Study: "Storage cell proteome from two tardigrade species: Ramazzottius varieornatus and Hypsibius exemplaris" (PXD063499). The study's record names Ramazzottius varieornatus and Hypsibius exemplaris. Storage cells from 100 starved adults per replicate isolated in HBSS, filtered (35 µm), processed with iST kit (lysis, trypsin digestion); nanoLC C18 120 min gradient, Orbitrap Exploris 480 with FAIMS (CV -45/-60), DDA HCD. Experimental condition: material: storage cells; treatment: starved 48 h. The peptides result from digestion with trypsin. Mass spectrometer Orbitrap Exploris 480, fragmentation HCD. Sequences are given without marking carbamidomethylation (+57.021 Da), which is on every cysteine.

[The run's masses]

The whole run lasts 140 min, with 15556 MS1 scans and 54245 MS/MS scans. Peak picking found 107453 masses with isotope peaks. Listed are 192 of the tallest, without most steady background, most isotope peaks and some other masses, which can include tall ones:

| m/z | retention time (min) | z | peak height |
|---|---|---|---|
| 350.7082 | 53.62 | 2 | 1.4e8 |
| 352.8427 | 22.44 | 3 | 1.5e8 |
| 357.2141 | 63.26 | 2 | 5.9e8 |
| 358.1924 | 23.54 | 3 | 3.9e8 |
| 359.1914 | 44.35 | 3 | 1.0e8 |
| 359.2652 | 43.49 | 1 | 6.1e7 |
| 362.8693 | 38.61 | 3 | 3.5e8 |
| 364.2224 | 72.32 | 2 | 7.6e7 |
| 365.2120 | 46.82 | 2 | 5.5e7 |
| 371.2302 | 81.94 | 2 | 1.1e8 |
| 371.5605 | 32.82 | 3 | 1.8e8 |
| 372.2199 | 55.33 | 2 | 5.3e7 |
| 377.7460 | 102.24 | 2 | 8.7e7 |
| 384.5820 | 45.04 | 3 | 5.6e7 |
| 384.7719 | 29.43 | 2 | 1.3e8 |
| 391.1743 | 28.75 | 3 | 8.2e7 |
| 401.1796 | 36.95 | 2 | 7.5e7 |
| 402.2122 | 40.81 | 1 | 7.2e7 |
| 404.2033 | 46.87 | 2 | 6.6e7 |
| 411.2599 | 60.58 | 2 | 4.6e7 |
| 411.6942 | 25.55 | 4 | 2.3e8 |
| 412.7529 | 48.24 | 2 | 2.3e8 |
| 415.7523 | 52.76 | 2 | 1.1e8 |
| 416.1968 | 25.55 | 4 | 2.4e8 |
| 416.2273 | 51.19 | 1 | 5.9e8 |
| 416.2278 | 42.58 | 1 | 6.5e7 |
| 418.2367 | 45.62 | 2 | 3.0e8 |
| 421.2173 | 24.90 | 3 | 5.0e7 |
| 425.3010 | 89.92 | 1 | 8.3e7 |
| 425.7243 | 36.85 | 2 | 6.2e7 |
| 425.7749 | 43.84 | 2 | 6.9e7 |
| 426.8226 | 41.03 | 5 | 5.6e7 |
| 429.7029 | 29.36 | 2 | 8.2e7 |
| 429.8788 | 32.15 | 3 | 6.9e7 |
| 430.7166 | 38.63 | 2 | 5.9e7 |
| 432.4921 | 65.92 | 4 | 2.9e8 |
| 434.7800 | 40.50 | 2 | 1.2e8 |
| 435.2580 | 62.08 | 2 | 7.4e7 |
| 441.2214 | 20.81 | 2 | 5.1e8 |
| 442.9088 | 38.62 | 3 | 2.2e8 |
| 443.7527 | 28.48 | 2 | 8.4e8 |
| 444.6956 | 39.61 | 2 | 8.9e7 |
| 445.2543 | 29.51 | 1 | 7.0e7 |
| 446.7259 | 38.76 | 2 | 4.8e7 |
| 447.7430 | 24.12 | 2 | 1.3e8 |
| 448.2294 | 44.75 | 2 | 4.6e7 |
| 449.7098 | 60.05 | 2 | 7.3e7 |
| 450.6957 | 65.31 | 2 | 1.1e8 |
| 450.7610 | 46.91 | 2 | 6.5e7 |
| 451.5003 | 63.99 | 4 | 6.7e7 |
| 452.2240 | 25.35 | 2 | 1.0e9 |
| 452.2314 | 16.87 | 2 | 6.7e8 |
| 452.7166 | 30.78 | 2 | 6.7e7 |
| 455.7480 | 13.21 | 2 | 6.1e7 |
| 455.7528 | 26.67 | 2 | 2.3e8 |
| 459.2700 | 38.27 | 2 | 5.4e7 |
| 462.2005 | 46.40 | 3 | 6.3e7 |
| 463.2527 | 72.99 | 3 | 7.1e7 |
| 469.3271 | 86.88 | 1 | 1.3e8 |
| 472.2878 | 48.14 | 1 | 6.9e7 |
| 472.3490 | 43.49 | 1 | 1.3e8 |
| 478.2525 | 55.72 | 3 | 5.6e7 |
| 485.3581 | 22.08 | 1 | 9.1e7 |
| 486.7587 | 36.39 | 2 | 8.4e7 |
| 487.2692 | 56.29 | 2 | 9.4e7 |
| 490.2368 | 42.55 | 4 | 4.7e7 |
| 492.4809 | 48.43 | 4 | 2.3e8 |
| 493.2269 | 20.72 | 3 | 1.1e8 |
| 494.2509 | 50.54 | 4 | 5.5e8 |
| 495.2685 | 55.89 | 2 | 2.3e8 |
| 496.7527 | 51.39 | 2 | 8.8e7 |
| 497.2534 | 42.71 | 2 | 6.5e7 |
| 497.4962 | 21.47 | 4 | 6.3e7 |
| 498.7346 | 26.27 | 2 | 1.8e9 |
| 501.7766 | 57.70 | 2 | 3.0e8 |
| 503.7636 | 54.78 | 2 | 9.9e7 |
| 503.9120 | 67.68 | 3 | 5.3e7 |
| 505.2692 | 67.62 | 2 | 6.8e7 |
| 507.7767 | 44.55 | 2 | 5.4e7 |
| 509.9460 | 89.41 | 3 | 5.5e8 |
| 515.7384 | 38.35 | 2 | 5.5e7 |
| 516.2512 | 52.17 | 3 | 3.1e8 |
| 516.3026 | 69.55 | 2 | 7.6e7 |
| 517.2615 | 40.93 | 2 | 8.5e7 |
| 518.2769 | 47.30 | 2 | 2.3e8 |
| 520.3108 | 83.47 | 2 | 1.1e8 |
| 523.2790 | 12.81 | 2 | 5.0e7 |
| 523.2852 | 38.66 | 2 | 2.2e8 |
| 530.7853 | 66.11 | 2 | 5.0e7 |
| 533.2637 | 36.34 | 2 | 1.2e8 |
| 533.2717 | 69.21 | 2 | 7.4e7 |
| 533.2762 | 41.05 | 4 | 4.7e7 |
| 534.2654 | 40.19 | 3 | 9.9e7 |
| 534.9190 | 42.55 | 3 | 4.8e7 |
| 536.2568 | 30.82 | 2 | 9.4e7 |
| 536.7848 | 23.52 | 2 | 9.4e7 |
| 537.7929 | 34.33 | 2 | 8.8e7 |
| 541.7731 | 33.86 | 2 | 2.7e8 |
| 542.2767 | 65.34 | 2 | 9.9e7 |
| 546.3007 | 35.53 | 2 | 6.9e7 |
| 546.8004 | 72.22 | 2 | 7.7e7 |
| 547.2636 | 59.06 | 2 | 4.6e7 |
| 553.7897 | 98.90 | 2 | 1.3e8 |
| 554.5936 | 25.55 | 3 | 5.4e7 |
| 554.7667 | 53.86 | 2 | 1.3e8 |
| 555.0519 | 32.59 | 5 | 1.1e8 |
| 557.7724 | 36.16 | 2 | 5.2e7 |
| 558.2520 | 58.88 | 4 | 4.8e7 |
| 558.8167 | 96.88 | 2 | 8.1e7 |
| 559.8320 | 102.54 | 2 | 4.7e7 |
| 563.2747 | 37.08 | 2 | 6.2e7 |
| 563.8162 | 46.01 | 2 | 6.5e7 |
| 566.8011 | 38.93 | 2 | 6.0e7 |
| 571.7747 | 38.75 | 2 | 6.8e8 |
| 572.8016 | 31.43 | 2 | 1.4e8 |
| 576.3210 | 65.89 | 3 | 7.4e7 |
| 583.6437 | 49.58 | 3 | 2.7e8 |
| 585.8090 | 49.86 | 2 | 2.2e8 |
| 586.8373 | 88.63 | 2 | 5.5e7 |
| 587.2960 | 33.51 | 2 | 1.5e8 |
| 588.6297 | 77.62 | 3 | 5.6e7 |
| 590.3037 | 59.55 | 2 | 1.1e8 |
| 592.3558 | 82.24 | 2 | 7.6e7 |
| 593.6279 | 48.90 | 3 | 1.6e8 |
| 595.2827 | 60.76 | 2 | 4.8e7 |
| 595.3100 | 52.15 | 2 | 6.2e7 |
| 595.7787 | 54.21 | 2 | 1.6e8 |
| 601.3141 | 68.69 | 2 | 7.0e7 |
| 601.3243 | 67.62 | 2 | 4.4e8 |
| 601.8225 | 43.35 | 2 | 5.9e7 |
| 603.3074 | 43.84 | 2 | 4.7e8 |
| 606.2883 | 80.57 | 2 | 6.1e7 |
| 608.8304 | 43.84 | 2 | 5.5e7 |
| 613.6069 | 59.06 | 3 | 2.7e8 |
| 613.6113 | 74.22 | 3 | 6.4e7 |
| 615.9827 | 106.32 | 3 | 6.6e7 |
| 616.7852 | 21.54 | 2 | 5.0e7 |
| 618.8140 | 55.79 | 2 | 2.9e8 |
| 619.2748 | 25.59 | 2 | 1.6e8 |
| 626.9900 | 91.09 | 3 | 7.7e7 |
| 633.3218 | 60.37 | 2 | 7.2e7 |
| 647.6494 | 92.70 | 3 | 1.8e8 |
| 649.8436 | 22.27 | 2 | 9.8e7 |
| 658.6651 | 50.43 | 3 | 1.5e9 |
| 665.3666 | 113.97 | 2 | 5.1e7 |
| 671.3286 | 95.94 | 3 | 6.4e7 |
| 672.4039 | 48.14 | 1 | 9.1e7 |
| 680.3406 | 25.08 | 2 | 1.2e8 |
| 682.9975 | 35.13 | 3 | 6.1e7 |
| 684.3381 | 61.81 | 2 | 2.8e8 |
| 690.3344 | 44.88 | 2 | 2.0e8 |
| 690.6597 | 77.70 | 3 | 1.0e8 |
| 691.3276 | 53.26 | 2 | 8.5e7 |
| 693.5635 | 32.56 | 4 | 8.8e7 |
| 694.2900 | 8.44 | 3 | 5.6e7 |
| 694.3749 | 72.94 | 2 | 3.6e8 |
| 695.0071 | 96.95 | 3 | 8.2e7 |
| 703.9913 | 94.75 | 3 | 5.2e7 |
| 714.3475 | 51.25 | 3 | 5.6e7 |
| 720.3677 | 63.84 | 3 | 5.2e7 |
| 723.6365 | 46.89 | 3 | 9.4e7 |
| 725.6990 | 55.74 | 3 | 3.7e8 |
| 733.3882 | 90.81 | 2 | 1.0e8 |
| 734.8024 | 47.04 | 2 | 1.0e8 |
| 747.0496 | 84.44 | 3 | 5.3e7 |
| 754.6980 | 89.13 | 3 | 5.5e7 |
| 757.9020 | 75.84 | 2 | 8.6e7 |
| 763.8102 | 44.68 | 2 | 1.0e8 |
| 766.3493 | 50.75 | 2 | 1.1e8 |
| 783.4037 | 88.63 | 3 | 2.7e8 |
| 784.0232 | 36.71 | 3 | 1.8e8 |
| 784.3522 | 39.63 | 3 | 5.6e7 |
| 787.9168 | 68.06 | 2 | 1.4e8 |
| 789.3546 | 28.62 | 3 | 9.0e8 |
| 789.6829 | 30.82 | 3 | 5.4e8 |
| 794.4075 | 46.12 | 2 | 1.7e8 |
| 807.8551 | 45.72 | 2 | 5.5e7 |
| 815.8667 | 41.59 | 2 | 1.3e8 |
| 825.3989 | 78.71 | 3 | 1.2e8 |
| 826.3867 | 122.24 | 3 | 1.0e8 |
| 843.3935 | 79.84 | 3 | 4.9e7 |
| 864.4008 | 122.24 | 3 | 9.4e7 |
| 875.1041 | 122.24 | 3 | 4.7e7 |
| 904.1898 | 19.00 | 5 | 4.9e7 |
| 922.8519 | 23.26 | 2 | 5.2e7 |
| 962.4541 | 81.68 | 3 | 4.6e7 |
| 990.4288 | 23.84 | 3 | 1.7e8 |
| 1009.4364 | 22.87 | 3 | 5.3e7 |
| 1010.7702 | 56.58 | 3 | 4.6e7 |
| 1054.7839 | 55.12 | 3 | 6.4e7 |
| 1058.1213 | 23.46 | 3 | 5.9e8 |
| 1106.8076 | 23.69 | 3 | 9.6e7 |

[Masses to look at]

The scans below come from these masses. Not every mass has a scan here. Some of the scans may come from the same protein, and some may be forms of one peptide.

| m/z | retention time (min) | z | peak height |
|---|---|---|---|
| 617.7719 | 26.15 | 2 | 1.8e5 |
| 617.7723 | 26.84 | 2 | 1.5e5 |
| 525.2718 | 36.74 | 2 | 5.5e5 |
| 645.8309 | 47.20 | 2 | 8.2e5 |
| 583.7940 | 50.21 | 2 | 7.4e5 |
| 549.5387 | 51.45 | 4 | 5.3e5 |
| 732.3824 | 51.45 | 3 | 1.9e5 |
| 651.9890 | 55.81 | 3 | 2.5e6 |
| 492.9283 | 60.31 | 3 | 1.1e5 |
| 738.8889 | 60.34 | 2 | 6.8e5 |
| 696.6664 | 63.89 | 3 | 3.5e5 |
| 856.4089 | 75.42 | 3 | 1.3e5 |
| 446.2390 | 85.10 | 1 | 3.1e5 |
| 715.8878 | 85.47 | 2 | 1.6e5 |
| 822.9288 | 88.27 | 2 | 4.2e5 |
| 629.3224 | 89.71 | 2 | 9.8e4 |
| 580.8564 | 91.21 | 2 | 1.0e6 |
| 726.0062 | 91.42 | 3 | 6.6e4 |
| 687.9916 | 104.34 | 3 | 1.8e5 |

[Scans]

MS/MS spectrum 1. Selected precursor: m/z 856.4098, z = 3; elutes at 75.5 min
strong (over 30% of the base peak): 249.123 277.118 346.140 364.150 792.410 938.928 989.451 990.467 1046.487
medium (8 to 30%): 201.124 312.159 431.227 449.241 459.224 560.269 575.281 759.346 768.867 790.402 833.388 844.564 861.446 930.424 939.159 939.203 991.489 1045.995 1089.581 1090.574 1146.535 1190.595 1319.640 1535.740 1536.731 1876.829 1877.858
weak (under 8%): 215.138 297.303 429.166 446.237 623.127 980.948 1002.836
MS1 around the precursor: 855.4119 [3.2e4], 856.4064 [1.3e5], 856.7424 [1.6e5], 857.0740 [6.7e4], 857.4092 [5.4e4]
Peaks accounted for:
y4: 446.237
y5: 575.281
y7: 790.402
y8: 861.446
y8++: 431.227
y9: 990.467
y11: 1190.595
y12: 1319.640
y14: 1535.740
y17: 1876.829
y17++: 938.928
y18++: 989.451
y19++: 1045.995
b2: 277.118
b3: 364.150
y14-H2O++: 759.346
y17-NH3++: 930.424
y18-NH3++: 980.948
b3-H2O: 346.140
b4-H2O: 459.224
a2: 249.123
internal SI: 201.124
internal IT: 215.138
internal PDES: 429.166
y14 isotope: 1536.731
Call: FESIITPDESEETVEASKEEAAR
Confidence in the match: high
Protein: Uncharacterized protein (RvY_07222-1, A0A1D1V1C0)

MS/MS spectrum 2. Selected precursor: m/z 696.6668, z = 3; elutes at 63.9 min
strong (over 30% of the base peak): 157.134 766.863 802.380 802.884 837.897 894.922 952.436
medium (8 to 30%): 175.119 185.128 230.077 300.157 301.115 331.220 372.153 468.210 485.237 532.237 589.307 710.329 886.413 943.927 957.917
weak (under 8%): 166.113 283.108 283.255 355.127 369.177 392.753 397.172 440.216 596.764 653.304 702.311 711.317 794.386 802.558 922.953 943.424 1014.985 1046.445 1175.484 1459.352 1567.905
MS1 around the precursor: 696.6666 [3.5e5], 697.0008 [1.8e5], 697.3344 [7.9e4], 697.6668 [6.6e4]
Peaks accounted for:
y1: 175.119
y2: 331.220
y2++: 166.113
y4: 589.307
y8++: 532.237
y9++: 596.764
y10++: 653.304
y11++: 710.329
y12++: 766.863
y13++: 802.380
y14++: 837.897
y15++: 894.922
y16++: 952.436
b2: 185.128
b3: 300.157
b5: 485.237
y8-NH3: 1046.445
y9-NH3: 1175.484
y15-NH3++: 886.413
y16-H2O++: 943.424
y16-NH3++: 943.927
b4-NH3: 397.172
b5-NH3: 468.210
a2: 157.134
internal DN: 230.077
internal DNA: 301.115
internal DNAA: 372.153
y13++ isotope: 802.884
Call: ALDNAALNIETEEDEERR
Confidence in the match: very high
Protein: Uncharacterized protein (RvY_07222-1, A0A1D1V1C0)

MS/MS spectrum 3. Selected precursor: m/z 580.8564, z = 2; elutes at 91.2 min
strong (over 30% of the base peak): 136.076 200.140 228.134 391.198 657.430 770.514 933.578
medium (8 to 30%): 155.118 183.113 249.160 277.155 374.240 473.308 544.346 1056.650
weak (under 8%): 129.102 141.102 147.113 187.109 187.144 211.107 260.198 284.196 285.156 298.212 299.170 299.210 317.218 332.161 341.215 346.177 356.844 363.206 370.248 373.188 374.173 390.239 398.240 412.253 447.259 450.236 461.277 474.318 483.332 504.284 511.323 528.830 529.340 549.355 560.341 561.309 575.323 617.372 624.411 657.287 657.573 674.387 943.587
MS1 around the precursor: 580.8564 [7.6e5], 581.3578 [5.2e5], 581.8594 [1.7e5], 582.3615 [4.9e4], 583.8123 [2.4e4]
Peaks accounted for:
y1: 147.113
y2: 260.198
y3: 317.218
y4: 374.240
y5: 473.308
y6: 544.346
y7: 657.430
y8: 770.514
y9: 933.578
b2: 228.134
b3: 391.198
b4: 504.284
b5: 617.372
y1-H2O: 129.102
y3-H2O: 299.210
b2-NH3: 211.107
b3-H2O: 373.188
b3-NH3: 374.173
a2: 200.140
a3: 363.206
internal LY-CO: 249.160
internal LY: 277.155
internal IAV: 284.196
internal AVGG: 285.156
internal IIA: 298.212
internal LYI: 390.239
internal YIIA: 461.277
imm. Y: 136.076
Call: NLYIIAVGGIK
Confidence in the match: very high
Protein: Large ribosomal subunit protein uL14 (RvY_16524-1, A0A1D1W333)

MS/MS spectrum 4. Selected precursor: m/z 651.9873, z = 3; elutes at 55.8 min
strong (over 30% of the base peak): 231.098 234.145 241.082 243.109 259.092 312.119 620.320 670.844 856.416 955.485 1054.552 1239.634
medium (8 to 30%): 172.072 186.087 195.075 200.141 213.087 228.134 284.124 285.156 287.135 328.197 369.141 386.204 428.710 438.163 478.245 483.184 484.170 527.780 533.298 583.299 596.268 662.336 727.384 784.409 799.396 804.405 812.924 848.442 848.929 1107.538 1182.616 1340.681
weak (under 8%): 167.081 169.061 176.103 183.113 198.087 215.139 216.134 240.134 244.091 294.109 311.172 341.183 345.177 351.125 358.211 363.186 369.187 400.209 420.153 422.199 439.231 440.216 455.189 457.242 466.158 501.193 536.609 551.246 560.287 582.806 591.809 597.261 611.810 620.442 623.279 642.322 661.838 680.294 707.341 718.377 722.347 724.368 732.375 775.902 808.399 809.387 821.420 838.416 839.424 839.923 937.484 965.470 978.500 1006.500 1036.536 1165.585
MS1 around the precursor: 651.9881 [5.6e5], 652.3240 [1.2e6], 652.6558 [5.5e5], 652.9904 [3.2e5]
Peaks accounted for:
y2: 234.145
y3: 363.186
y5: 533.298
y6: 662.336
y7: 799.396
y8: 856.416
y8++: 428.710
y9: 955.485
y9++: 478.245
y10: 1054.552
y10++: 527.780
y11: 1182.616
y11++: 591.809
y12: 1239.634
y12++: 620.320
y13: 1340.681
y13++: 670.844
y14++: 727.384
y15++: 784.409
y16++: 812.924
y17++: 848.442
b2: 259.092
b5: 501.193
y2-H2O: 216.134
y3-H2O: 345.177
y10-H2O: 1036.536
y11-NH3: 1165.585
y11-H2O++: 582.806
y11-NH3++: 583.299
y12-NH3++: 611.810
y13-H2O++: 661.838
y14-H2O++: 718.377
y16-NH3++: 804.405
y17-H2O++: 839.424
y17-NH3++: 839.923
b2-H2O: 241.082
b3-H2O: 312.119
b4-H2O: 369.141
b5-H2O: 483.184
b5-NH3: 484.170
b6-H2O: 596.268
a2: 231.098
internal GN: 172.072
internal GQ: 186.087
internal NI-CO: 200.141
internal IT: 215.139
internal NI: 228.134
internal AGN: 243.109
internal GNI: 285.156
internal TGQ: 287.135
internal GNIT: 386.204
Call: EEAGNITGQVVGHEGLESK
Confidence in the match: very high
Protein: Uncharacterized protein (RvY_11101-1, A0A1D1VNW9)

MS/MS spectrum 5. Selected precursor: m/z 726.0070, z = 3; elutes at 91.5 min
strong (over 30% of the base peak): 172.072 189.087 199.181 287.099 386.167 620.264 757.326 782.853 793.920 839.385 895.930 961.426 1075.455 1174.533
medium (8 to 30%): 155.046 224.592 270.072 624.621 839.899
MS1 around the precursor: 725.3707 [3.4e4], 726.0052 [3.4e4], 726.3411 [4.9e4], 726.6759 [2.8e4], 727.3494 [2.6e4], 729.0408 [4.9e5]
Peaks accounted for:
y6: 620.264
y7: 757.326
y10: 1075.455
y11: 1174.533
y15++: 839.385
y16++: 895.930
b2: 172.072
b3: 287.099
b4: 386.167
b2-NH3: 155.046
b3-NH3: 270.072
Call: NGDVLLNFEVNGFHSGGEDR
Confidence in the match: very high
Protein: L-2-hydroxyglutarate dehydrogenase, mitochondrial (RvY_09798-1, A0A1D1VAM7)

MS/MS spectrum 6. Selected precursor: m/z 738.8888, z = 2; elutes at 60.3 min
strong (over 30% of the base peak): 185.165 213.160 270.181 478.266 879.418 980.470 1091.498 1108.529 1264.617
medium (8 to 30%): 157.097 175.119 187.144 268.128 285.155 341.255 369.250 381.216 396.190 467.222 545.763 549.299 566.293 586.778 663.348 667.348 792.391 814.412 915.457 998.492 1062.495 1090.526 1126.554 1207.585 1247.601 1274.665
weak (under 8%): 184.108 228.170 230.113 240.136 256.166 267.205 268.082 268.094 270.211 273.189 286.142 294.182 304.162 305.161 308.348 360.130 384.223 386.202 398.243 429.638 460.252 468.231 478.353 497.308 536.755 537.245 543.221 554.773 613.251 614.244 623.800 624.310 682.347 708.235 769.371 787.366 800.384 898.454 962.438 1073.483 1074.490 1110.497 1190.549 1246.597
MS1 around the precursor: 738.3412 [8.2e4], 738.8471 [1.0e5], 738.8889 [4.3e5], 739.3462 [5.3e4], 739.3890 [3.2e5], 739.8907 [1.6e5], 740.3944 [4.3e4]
Peaks accounted for:
y2: 294.182
y3: 381.216
y4: 478.266
y5: 549.299
y6: 663.348
y7: 792.391
y8: 879.418
y9: 980.470
y10: 1108.529
y10++: 554.773
y12: 1264.617
y13++: 682.347
b2: 213.160
b3: 270.181
b4: 369.250
b5: 497.308
y4-H2O: 460.252
y10-H2O: 1090.526
y10-NH3: 1091.498
y10-H2O++: 545.763
y12-H2O: 1246.597
y12-NH3: 1247.601
a2: 185.165
a4: 341.255
internal VG: 157.097
internal QT: 230.113
internal VGV: 256.166
internal GVQ: 285.155
internal VGVQ: 384.223
internal GVQT: 386.202
Call: IVGVQTSENAPSFK
Confidence in the match: very high
Protein: Uncharacterized protein (RvY_11101-1, A0A1D1VNW9)

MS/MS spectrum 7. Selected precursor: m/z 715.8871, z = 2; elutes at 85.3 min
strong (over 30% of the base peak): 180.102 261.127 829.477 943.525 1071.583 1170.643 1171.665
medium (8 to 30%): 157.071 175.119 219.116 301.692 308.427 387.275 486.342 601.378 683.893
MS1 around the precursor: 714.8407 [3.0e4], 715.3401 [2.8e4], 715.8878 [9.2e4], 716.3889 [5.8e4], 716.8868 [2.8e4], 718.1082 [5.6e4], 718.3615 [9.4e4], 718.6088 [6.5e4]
Peaks accounted for:
y1: 175.119
y3: 387.275
y4: 486.342
y5: 601.378
y7: 829.477
y8: 943.525
y9: 1071.583
y10: 1170.643
b2: 261.127
precursor-CH4SO++: 683.893
Call: IM[Oxidation]VQNIDDVLVR
Confidence in the match: very high
Protein: Longin domain-containing protein (RvY_09650-1, A0A1D1VHY0)

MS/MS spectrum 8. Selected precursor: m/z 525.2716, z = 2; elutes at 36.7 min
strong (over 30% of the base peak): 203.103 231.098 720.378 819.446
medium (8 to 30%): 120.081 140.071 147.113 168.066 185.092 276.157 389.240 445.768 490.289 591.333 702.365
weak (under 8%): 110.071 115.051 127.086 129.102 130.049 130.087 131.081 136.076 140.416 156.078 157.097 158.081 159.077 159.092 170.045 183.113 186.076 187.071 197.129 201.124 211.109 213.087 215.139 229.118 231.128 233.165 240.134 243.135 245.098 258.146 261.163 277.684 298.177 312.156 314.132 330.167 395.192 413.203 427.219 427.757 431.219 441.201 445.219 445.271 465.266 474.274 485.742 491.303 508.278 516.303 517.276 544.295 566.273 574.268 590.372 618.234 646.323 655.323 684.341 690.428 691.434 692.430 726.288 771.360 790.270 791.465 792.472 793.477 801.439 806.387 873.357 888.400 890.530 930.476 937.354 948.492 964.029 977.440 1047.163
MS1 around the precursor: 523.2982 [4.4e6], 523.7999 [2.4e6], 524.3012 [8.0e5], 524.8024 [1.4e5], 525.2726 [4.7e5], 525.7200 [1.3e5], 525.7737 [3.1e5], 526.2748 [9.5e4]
Peaks accounted for:
y1: 147.113
y2: 276.157
y3: 389.240
y4: 490.289
y5: 591.333
y6: 720.378
y7: 819.446
y8: 948.492
b2: 231.098
b3: 330.167
y1-H2O: 129.102
y1-NH3: 130.087
y2-H2O: 258.146
y6-H2O: 702.365
y7-H2O: 801.439
y8-H2O: 930.476
b2-H2O: 213.087
b3-H2O: 312.156
b4-H2O: 441.201
a2: 203.103
internal TL-H2O: 197.129
internal EV-CO: 201.124
internal EV-H2O: 211.109
internal TL: 215.139
internal EV: 229.118
internal LE: 243.135
Call: TEVETTLEK
Confidence in the match: very high
Protein: Uncharacterized protein (RvY_07222-1, A0A1D1V1C0)

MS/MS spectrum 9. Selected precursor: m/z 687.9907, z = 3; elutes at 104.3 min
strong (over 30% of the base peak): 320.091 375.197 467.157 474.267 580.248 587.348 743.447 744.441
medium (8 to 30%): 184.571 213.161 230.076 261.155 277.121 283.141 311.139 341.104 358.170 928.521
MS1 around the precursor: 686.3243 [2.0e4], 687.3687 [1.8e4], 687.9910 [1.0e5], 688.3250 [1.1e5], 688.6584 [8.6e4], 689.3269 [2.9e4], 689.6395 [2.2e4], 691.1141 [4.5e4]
Peaks accounted for:
y2: 261.155
y3: 375.197
y4: 474.267
y5: 587.348
y7: 743.447
y9: 928.521
b3: 320.091
b4: 467.157
b5: 580.248
y3-NH3: 358.170
internal VI: 213.161
internal DN: 230.076
internal FE: 277.121
internal YF: 311.139
Call: DGM[Oxidation]FIYFEDNAGVIVNNK
Confidence in the match: very high
Protein: Large ribosomal subunit protein uL14 (RvY_16524-1, A0A1D1W333)

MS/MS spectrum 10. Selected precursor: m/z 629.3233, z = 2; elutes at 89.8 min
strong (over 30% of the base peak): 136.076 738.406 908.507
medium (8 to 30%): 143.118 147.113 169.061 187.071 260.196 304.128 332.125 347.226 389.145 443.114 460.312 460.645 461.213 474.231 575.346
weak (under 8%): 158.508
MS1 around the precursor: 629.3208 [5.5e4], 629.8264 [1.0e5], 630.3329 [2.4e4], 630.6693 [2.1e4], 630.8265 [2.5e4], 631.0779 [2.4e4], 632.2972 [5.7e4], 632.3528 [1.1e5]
Peaks accounted for:
y1: 147.113
y2: 260.196
y3: 347.226
y4: 460.312
y5: 575.346
y6: 738.406
y8: 908.507
b2: 187.071
b2-H2O: 169.061
b3-H2O: 332.125
b4-H2O: 389.145
imm. Y: 136.076
Call: EGYGIYDISLK
Confidence in the match: very high
Protein: L-2-hydroxyglutarate dehydrogenase, mitochondrial (RvY_09798-1, A0A1D1VAM7)

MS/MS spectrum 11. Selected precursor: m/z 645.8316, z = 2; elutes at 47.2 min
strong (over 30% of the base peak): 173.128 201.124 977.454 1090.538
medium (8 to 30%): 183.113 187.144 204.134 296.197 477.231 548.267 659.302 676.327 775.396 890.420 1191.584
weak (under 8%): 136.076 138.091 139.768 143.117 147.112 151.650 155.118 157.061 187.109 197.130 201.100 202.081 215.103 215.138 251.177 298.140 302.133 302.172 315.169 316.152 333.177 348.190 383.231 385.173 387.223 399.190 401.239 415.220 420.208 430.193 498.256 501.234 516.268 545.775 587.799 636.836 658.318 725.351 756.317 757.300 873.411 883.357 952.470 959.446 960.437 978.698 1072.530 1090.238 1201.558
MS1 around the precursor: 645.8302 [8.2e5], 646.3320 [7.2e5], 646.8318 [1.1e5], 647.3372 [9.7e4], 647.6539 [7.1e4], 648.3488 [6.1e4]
Peaks accounted for:
y1: 147.112
y2: 204.134
y3: 333.177
y4: 420.208
y5: 477.231
y6: 548.267
y7: 676.327
y8: 775.396
y9: 890.420
y10: 977.454
y11: 1090.538
y11++: 545.775
y12: 1191.584
b2: 201.124
b4: 401.239
b5: 516.268
y2-NH3: 187.109
y3-H2O: 315.169
y3-NH3: 316.152
y7-H2O: 658.318
y7-NH3: 659.302
y10-H2O: 959.446
y10-NH3: 960.437
y11-H2O: 1072.530
b2-H2O: 183.113
b3-H2O: 296.197
b4-H2O: 383.231
b5-H2O: 498.256
a2: 173.128
internal TI-CO: 187.144
internal TI-H2O: 197.130
internal DV: 215.103
internal TI: 215.138
internal SDV: 302.133
internal TIS: 302.172
internal ISDV: 415.220
internal SDVQ: 430.193
Call: VTISDVQAGSEGK
Confidence in the match: very high
Protein: Uncharacterized protein (RvY_07222-1, A0A1D1V1C0)

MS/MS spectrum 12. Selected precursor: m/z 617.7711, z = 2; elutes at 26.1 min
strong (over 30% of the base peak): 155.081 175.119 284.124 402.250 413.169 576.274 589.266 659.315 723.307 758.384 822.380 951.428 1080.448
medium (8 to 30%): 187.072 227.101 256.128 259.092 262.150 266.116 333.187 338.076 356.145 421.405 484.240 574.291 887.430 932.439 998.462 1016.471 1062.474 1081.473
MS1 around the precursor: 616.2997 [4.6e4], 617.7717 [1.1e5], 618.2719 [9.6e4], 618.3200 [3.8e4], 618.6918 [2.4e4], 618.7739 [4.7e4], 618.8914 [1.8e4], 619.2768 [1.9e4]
Peaks accounted for:
y1: 175.119
y2: 262.150
y3: 333.187
y5: 576.274
y6: 723.307
y7: 822.380
y8: 951.428
y9: 1080.448
y10++: 589.266
b2: 155.081
b3: 284.124
b4: 413.169
y6-CH4SO: 659.315
b3-H2O: 266.116
a3: 256.128
internal PE: 227.101
internal EE: 259.092
internal PEE: 356.145
Call: GPEEVM[Oxidation]NEASR
Confidence in the match: very high
Protein: Uncharacterized protein (RvY_11101-1, A0A1D1VNW9)

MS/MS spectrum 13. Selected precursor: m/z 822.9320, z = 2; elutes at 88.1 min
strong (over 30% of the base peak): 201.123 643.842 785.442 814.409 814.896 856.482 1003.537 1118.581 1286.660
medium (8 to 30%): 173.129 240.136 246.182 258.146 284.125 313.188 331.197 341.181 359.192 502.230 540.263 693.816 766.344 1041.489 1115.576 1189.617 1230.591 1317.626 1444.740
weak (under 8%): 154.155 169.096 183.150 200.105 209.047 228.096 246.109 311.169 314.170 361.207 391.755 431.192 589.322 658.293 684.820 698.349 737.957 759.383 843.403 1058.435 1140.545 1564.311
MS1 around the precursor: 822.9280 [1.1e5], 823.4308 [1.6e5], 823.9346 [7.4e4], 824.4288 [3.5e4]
Peaks accounted for:
y2: 246.182
y3: 361.207
y5: 589.322
y7: 785.442
y8: 856.482
y9: 1003.537
y10: 1118.581
y11: 1189.617
y12: 1286.660
y12++: 643.842
y14: 1444.740
b2: 201.123
b3: 258.146
b4: 359.192
b3-H2O: 240.136
b4-H2O: 341.181
a2: 173.129
a4: 331.197
precursor-NH3++: 814.409
internal PA: 169.096
internal SGT: 246.109
internal PAD: 284.125
internal PADF: 431.192
internal PADFA: 502.230
Call: ISGTPADFAPVVEDVK
Confidence in the match: very high
Protein: Uncharacterized protein (RvY_07222-1, A0A1D1V1C0)

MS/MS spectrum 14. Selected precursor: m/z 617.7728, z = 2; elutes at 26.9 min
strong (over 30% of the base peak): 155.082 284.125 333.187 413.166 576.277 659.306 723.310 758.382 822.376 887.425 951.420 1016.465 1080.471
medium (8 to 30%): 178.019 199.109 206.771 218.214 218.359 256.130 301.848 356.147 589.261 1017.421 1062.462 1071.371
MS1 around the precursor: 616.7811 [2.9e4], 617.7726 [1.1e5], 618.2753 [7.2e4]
Same precursor as scan 12. Shared peaks include that scan's b4, y3, y5, y6, y7, y8, y9 and y10++.
Peaks accounted for:
y3: 333.187
y5: 576.277
y6: 723.310
y7: 822.376
y8: 951.420
y9: 1080.471
y10++: 589.261
b2: 155.082
b3: 284.125
b4: 413.166
y7-CH4SO: 758.382
y8-CH4SO: 887.425
y9-CH4SO: 1016.465
y9-H2O: 1062.462
a3: 256.130
internal PEE: 356.147
Call: GPEEVM[Oxidation]NEASR
Confidence in the match: very high
Protein: Uncharacterized protein (RvY_11101-1, A0A1D1VNW9)

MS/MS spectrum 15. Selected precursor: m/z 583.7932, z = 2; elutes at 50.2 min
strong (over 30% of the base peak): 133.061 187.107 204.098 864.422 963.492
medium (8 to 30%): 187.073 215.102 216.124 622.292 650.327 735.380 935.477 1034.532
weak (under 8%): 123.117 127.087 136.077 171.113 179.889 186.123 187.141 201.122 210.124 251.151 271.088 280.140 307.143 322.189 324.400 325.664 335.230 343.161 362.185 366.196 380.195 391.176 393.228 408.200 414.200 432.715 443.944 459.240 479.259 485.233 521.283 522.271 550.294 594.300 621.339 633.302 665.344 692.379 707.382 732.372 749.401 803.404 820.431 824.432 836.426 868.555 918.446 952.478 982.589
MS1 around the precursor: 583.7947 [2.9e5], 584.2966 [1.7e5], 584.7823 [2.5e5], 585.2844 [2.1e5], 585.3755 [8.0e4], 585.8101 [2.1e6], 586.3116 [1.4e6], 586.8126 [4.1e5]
Peaks accounted for:
y1: 133.061
y2: 204.098
y8: 824.432
y9: 952.478
b2: 215.102
b3: 343.161
b4: 414.200
b5: 485.233
b6: 622.292
b7: 735.380
b8: 864.422
b8++: 432.715
b9: 963.492
b10: 1034.532
y2-NH3: 187.073
a2: 187.107
a6: 594.300
a7: 707.382
a8: 836.426
internal VA: 171.113
internal HI: 251.151
internal AAH: 280.140
internal AHI: 322.189
internal HIE-H2O: 362.185
internal HIE: 380.195
internal QAAH: 408.200
internal HIEV: 479.259
Call: DVQAAHIEVAN
Confidence in the match: very high
Protein: LIM zinc-binding domain-containing protein (RvY_03617, A0A1D1UVT9)

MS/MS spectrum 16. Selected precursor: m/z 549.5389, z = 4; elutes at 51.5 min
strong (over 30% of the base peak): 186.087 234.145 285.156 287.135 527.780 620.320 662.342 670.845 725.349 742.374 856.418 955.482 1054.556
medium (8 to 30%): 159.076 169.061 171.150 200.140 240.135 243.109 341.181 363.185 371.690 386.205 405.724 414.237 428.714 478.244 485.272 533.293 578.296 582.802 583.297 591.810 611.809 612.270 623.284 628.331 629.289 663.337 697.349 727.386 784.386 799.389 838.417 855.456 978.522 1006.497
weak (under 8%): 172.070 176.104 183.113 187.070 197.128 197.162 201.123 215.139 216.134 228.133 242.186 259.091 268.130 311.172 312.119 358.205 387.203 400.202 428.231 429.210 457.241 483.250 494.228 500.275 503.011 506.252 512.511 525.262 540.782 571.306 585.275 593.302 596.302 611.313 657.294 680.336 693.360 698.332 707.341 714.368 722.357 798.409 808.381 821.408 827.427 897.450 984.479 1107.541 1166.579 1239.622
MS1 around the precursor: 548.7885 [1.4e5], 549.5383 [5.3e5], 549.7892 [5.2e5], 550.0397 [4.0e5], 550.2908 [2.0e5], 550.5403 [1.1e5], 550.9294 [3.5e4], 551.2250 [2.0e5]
Compared with scan 4, the neutral mass is about 241.19 Da heavier. Shared peaks include scan 4's y9++, y10, y10++, y11++, y12, y12++, y13++ and y14++. Moved by the same mass: scan 4's b2 to 500.275 (b4 here), b5 to 742.374 (b7 here).
Peaks accounted for:
y2: 234.145
y3: 363.185
y5: 533.293
y6: 662.342
y7: 799.389
y7++: 400.202
y8: 856.418
y8++: 428.714
y9: 955.482
y9++: 478.244
y10: 1054.556
y10++: 527.780
y11++: 591.810
y12: 1239.622
y12++: 620.320
y13++: 670.845
y14++: 727.386
b2: 242.186
b4: 500.275
b5: 571.306
b6: 628.331
b7: 742.374
b7++: 371.690
b8: 855.456
b8++: 428.231
y2-H2O: 216.134
y11-H2O++: 582.802
y11-NH3++: 583.297
y12-NH3++: 611.809
b4-NH3: 483.250
b6-NH3: 611.313
b7-NH3: 725.349
internal TG: 159.076
internal EG-H2O: 169.061
internal GN: 172.070
internal GQ: 186.087
internal EG: 187.070
internal IT-H2O: 197.128
internal NI-CO: 200.140
internal IT: 215.139
internal NI: 228.133
internal AGN: 243.109
internal EE: 259.091
internal GNI: 285.156
internal TGQ: 287.135
internal GNIT: 386.205
Call: IKEEAGNITGQVVGHEGLESK
Confidence in the match: very high
Protein: Uncharacterized protein (RvY_11101-1, A0A1D1VNW9)

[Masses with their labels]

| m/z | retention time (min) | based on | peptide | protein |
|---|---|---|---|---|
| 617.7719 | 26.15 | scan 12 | GPEEVM[Oxidation]NEASR | Uncharacterized protein (A0A1D1VNW9) |
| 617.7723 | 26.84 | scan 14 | GPEEVM[Oxidation]NEASR | Uncharacterized protein (A0A1D1VNW9) |
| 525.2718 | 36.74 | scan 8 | TEVETTLEK | Uncharacterized protein (A0A1D1V1C0) |
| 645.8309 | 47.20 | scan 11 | VTISDVQAGSEGK | Uncharacterized protein (A0A1D1V1C0) |
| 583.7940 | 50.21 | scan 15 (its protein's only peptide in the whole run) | DVQAAHIEVAN | LIM zinc-binding domain-containing protein (A0A1D1UVT9) (rests on one peptide) |
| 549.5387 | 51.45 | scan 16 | IKEEAGNITGQVVGHEGLESK | Uncharacterized protein (A0A1D1VNW9) |
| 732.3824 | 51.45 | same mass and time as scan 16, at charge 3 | IKEEAGNITGQVVGHEGLESK | Uncharacterized protein (A0A1D1VNW9) |
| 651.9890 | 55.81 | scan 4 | EEAGNITGQVVGHEGLESK | Uncharacterized protein (A0A1D1VNW9) |
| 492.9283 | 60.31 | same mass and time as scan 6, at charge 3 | IVGVQTSENAPSFK | Uncharacterized protein (A0A1D1VNW9) |
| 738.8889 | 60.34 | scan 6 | IVGVQTSENAPSFK | Uncharacterized protein (A0A1D1VNW9) |
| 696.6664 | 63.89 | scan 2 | ALDNAALNIETEEDEERR | Uncharacterized protein (A0A1D1V1C0) |
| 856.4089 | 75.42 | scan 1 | FESIITPDESEETVEASKEEAAR | Uncharacterized protein (A0A1D1V1C0) |
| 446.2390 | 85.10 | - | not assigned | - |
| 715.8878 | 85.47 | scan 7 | IM[Oxidation]VQNIDDVLVR | Longin domain-containing protein (A0A1D1VHY0) |
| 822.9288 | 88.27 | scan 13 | ISGTPADFAPVVEDVK | Uncharacterized protein (A0A1D1V1C0) |
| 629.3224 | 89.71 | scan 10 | EGYGIYDISLK | L-2-hydroxyglutarate dehydrogenase, mitochondrial (A0A1D1VAM7) |
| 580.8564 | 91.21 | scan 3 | NLYIIAVGGIK | Large ribosomal subunit protein uL14 (A0A1D1W333) |
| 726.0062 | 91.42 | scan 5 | NGDVLLNFEVNGFHSGGEDR | L-2-hydroxyglutarate dehydrogenase, mitochondrial (A0A1D1VAM7) |
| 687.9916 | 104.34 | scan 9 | DGM[Oxidation]FIYFEDNAGVIVNNK | Large ribosomal subunit protein uL14 (A0A1D1W333) |

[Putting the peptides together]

- Scans 1, 2, 8, 11 and 13: 5 peptides of Uncharacterized protein (RvY_07222-1, A0A1D1V1C0). These scans cover residues 31-48, 88-110, 121-145 and 164-176 of its 397 residues.
- Scans 3 and 9: 2 peptides of Large ribosomal subunit protein uL14 (RvY_16524-1, A0A1D1W333). These scans cover residues 36-46 and 92-109 of its 140 residues.
- Scans 4, 6, 12, 14 and 16: 4 peptides of Uncharacterized protein (RvY_11101-1, A0A1D1VNW9). These scans cover residues 43-67 and 118-138 of its 184 residues.
- Scans 5 and 10: 2 peptides of L-2-hydroxyglutarate dehydrogenase, mitochondrial (RvY_09798-1, A0A1D1VAM7). These scans cover residues 208-227 and 324-334 of its 452 residues.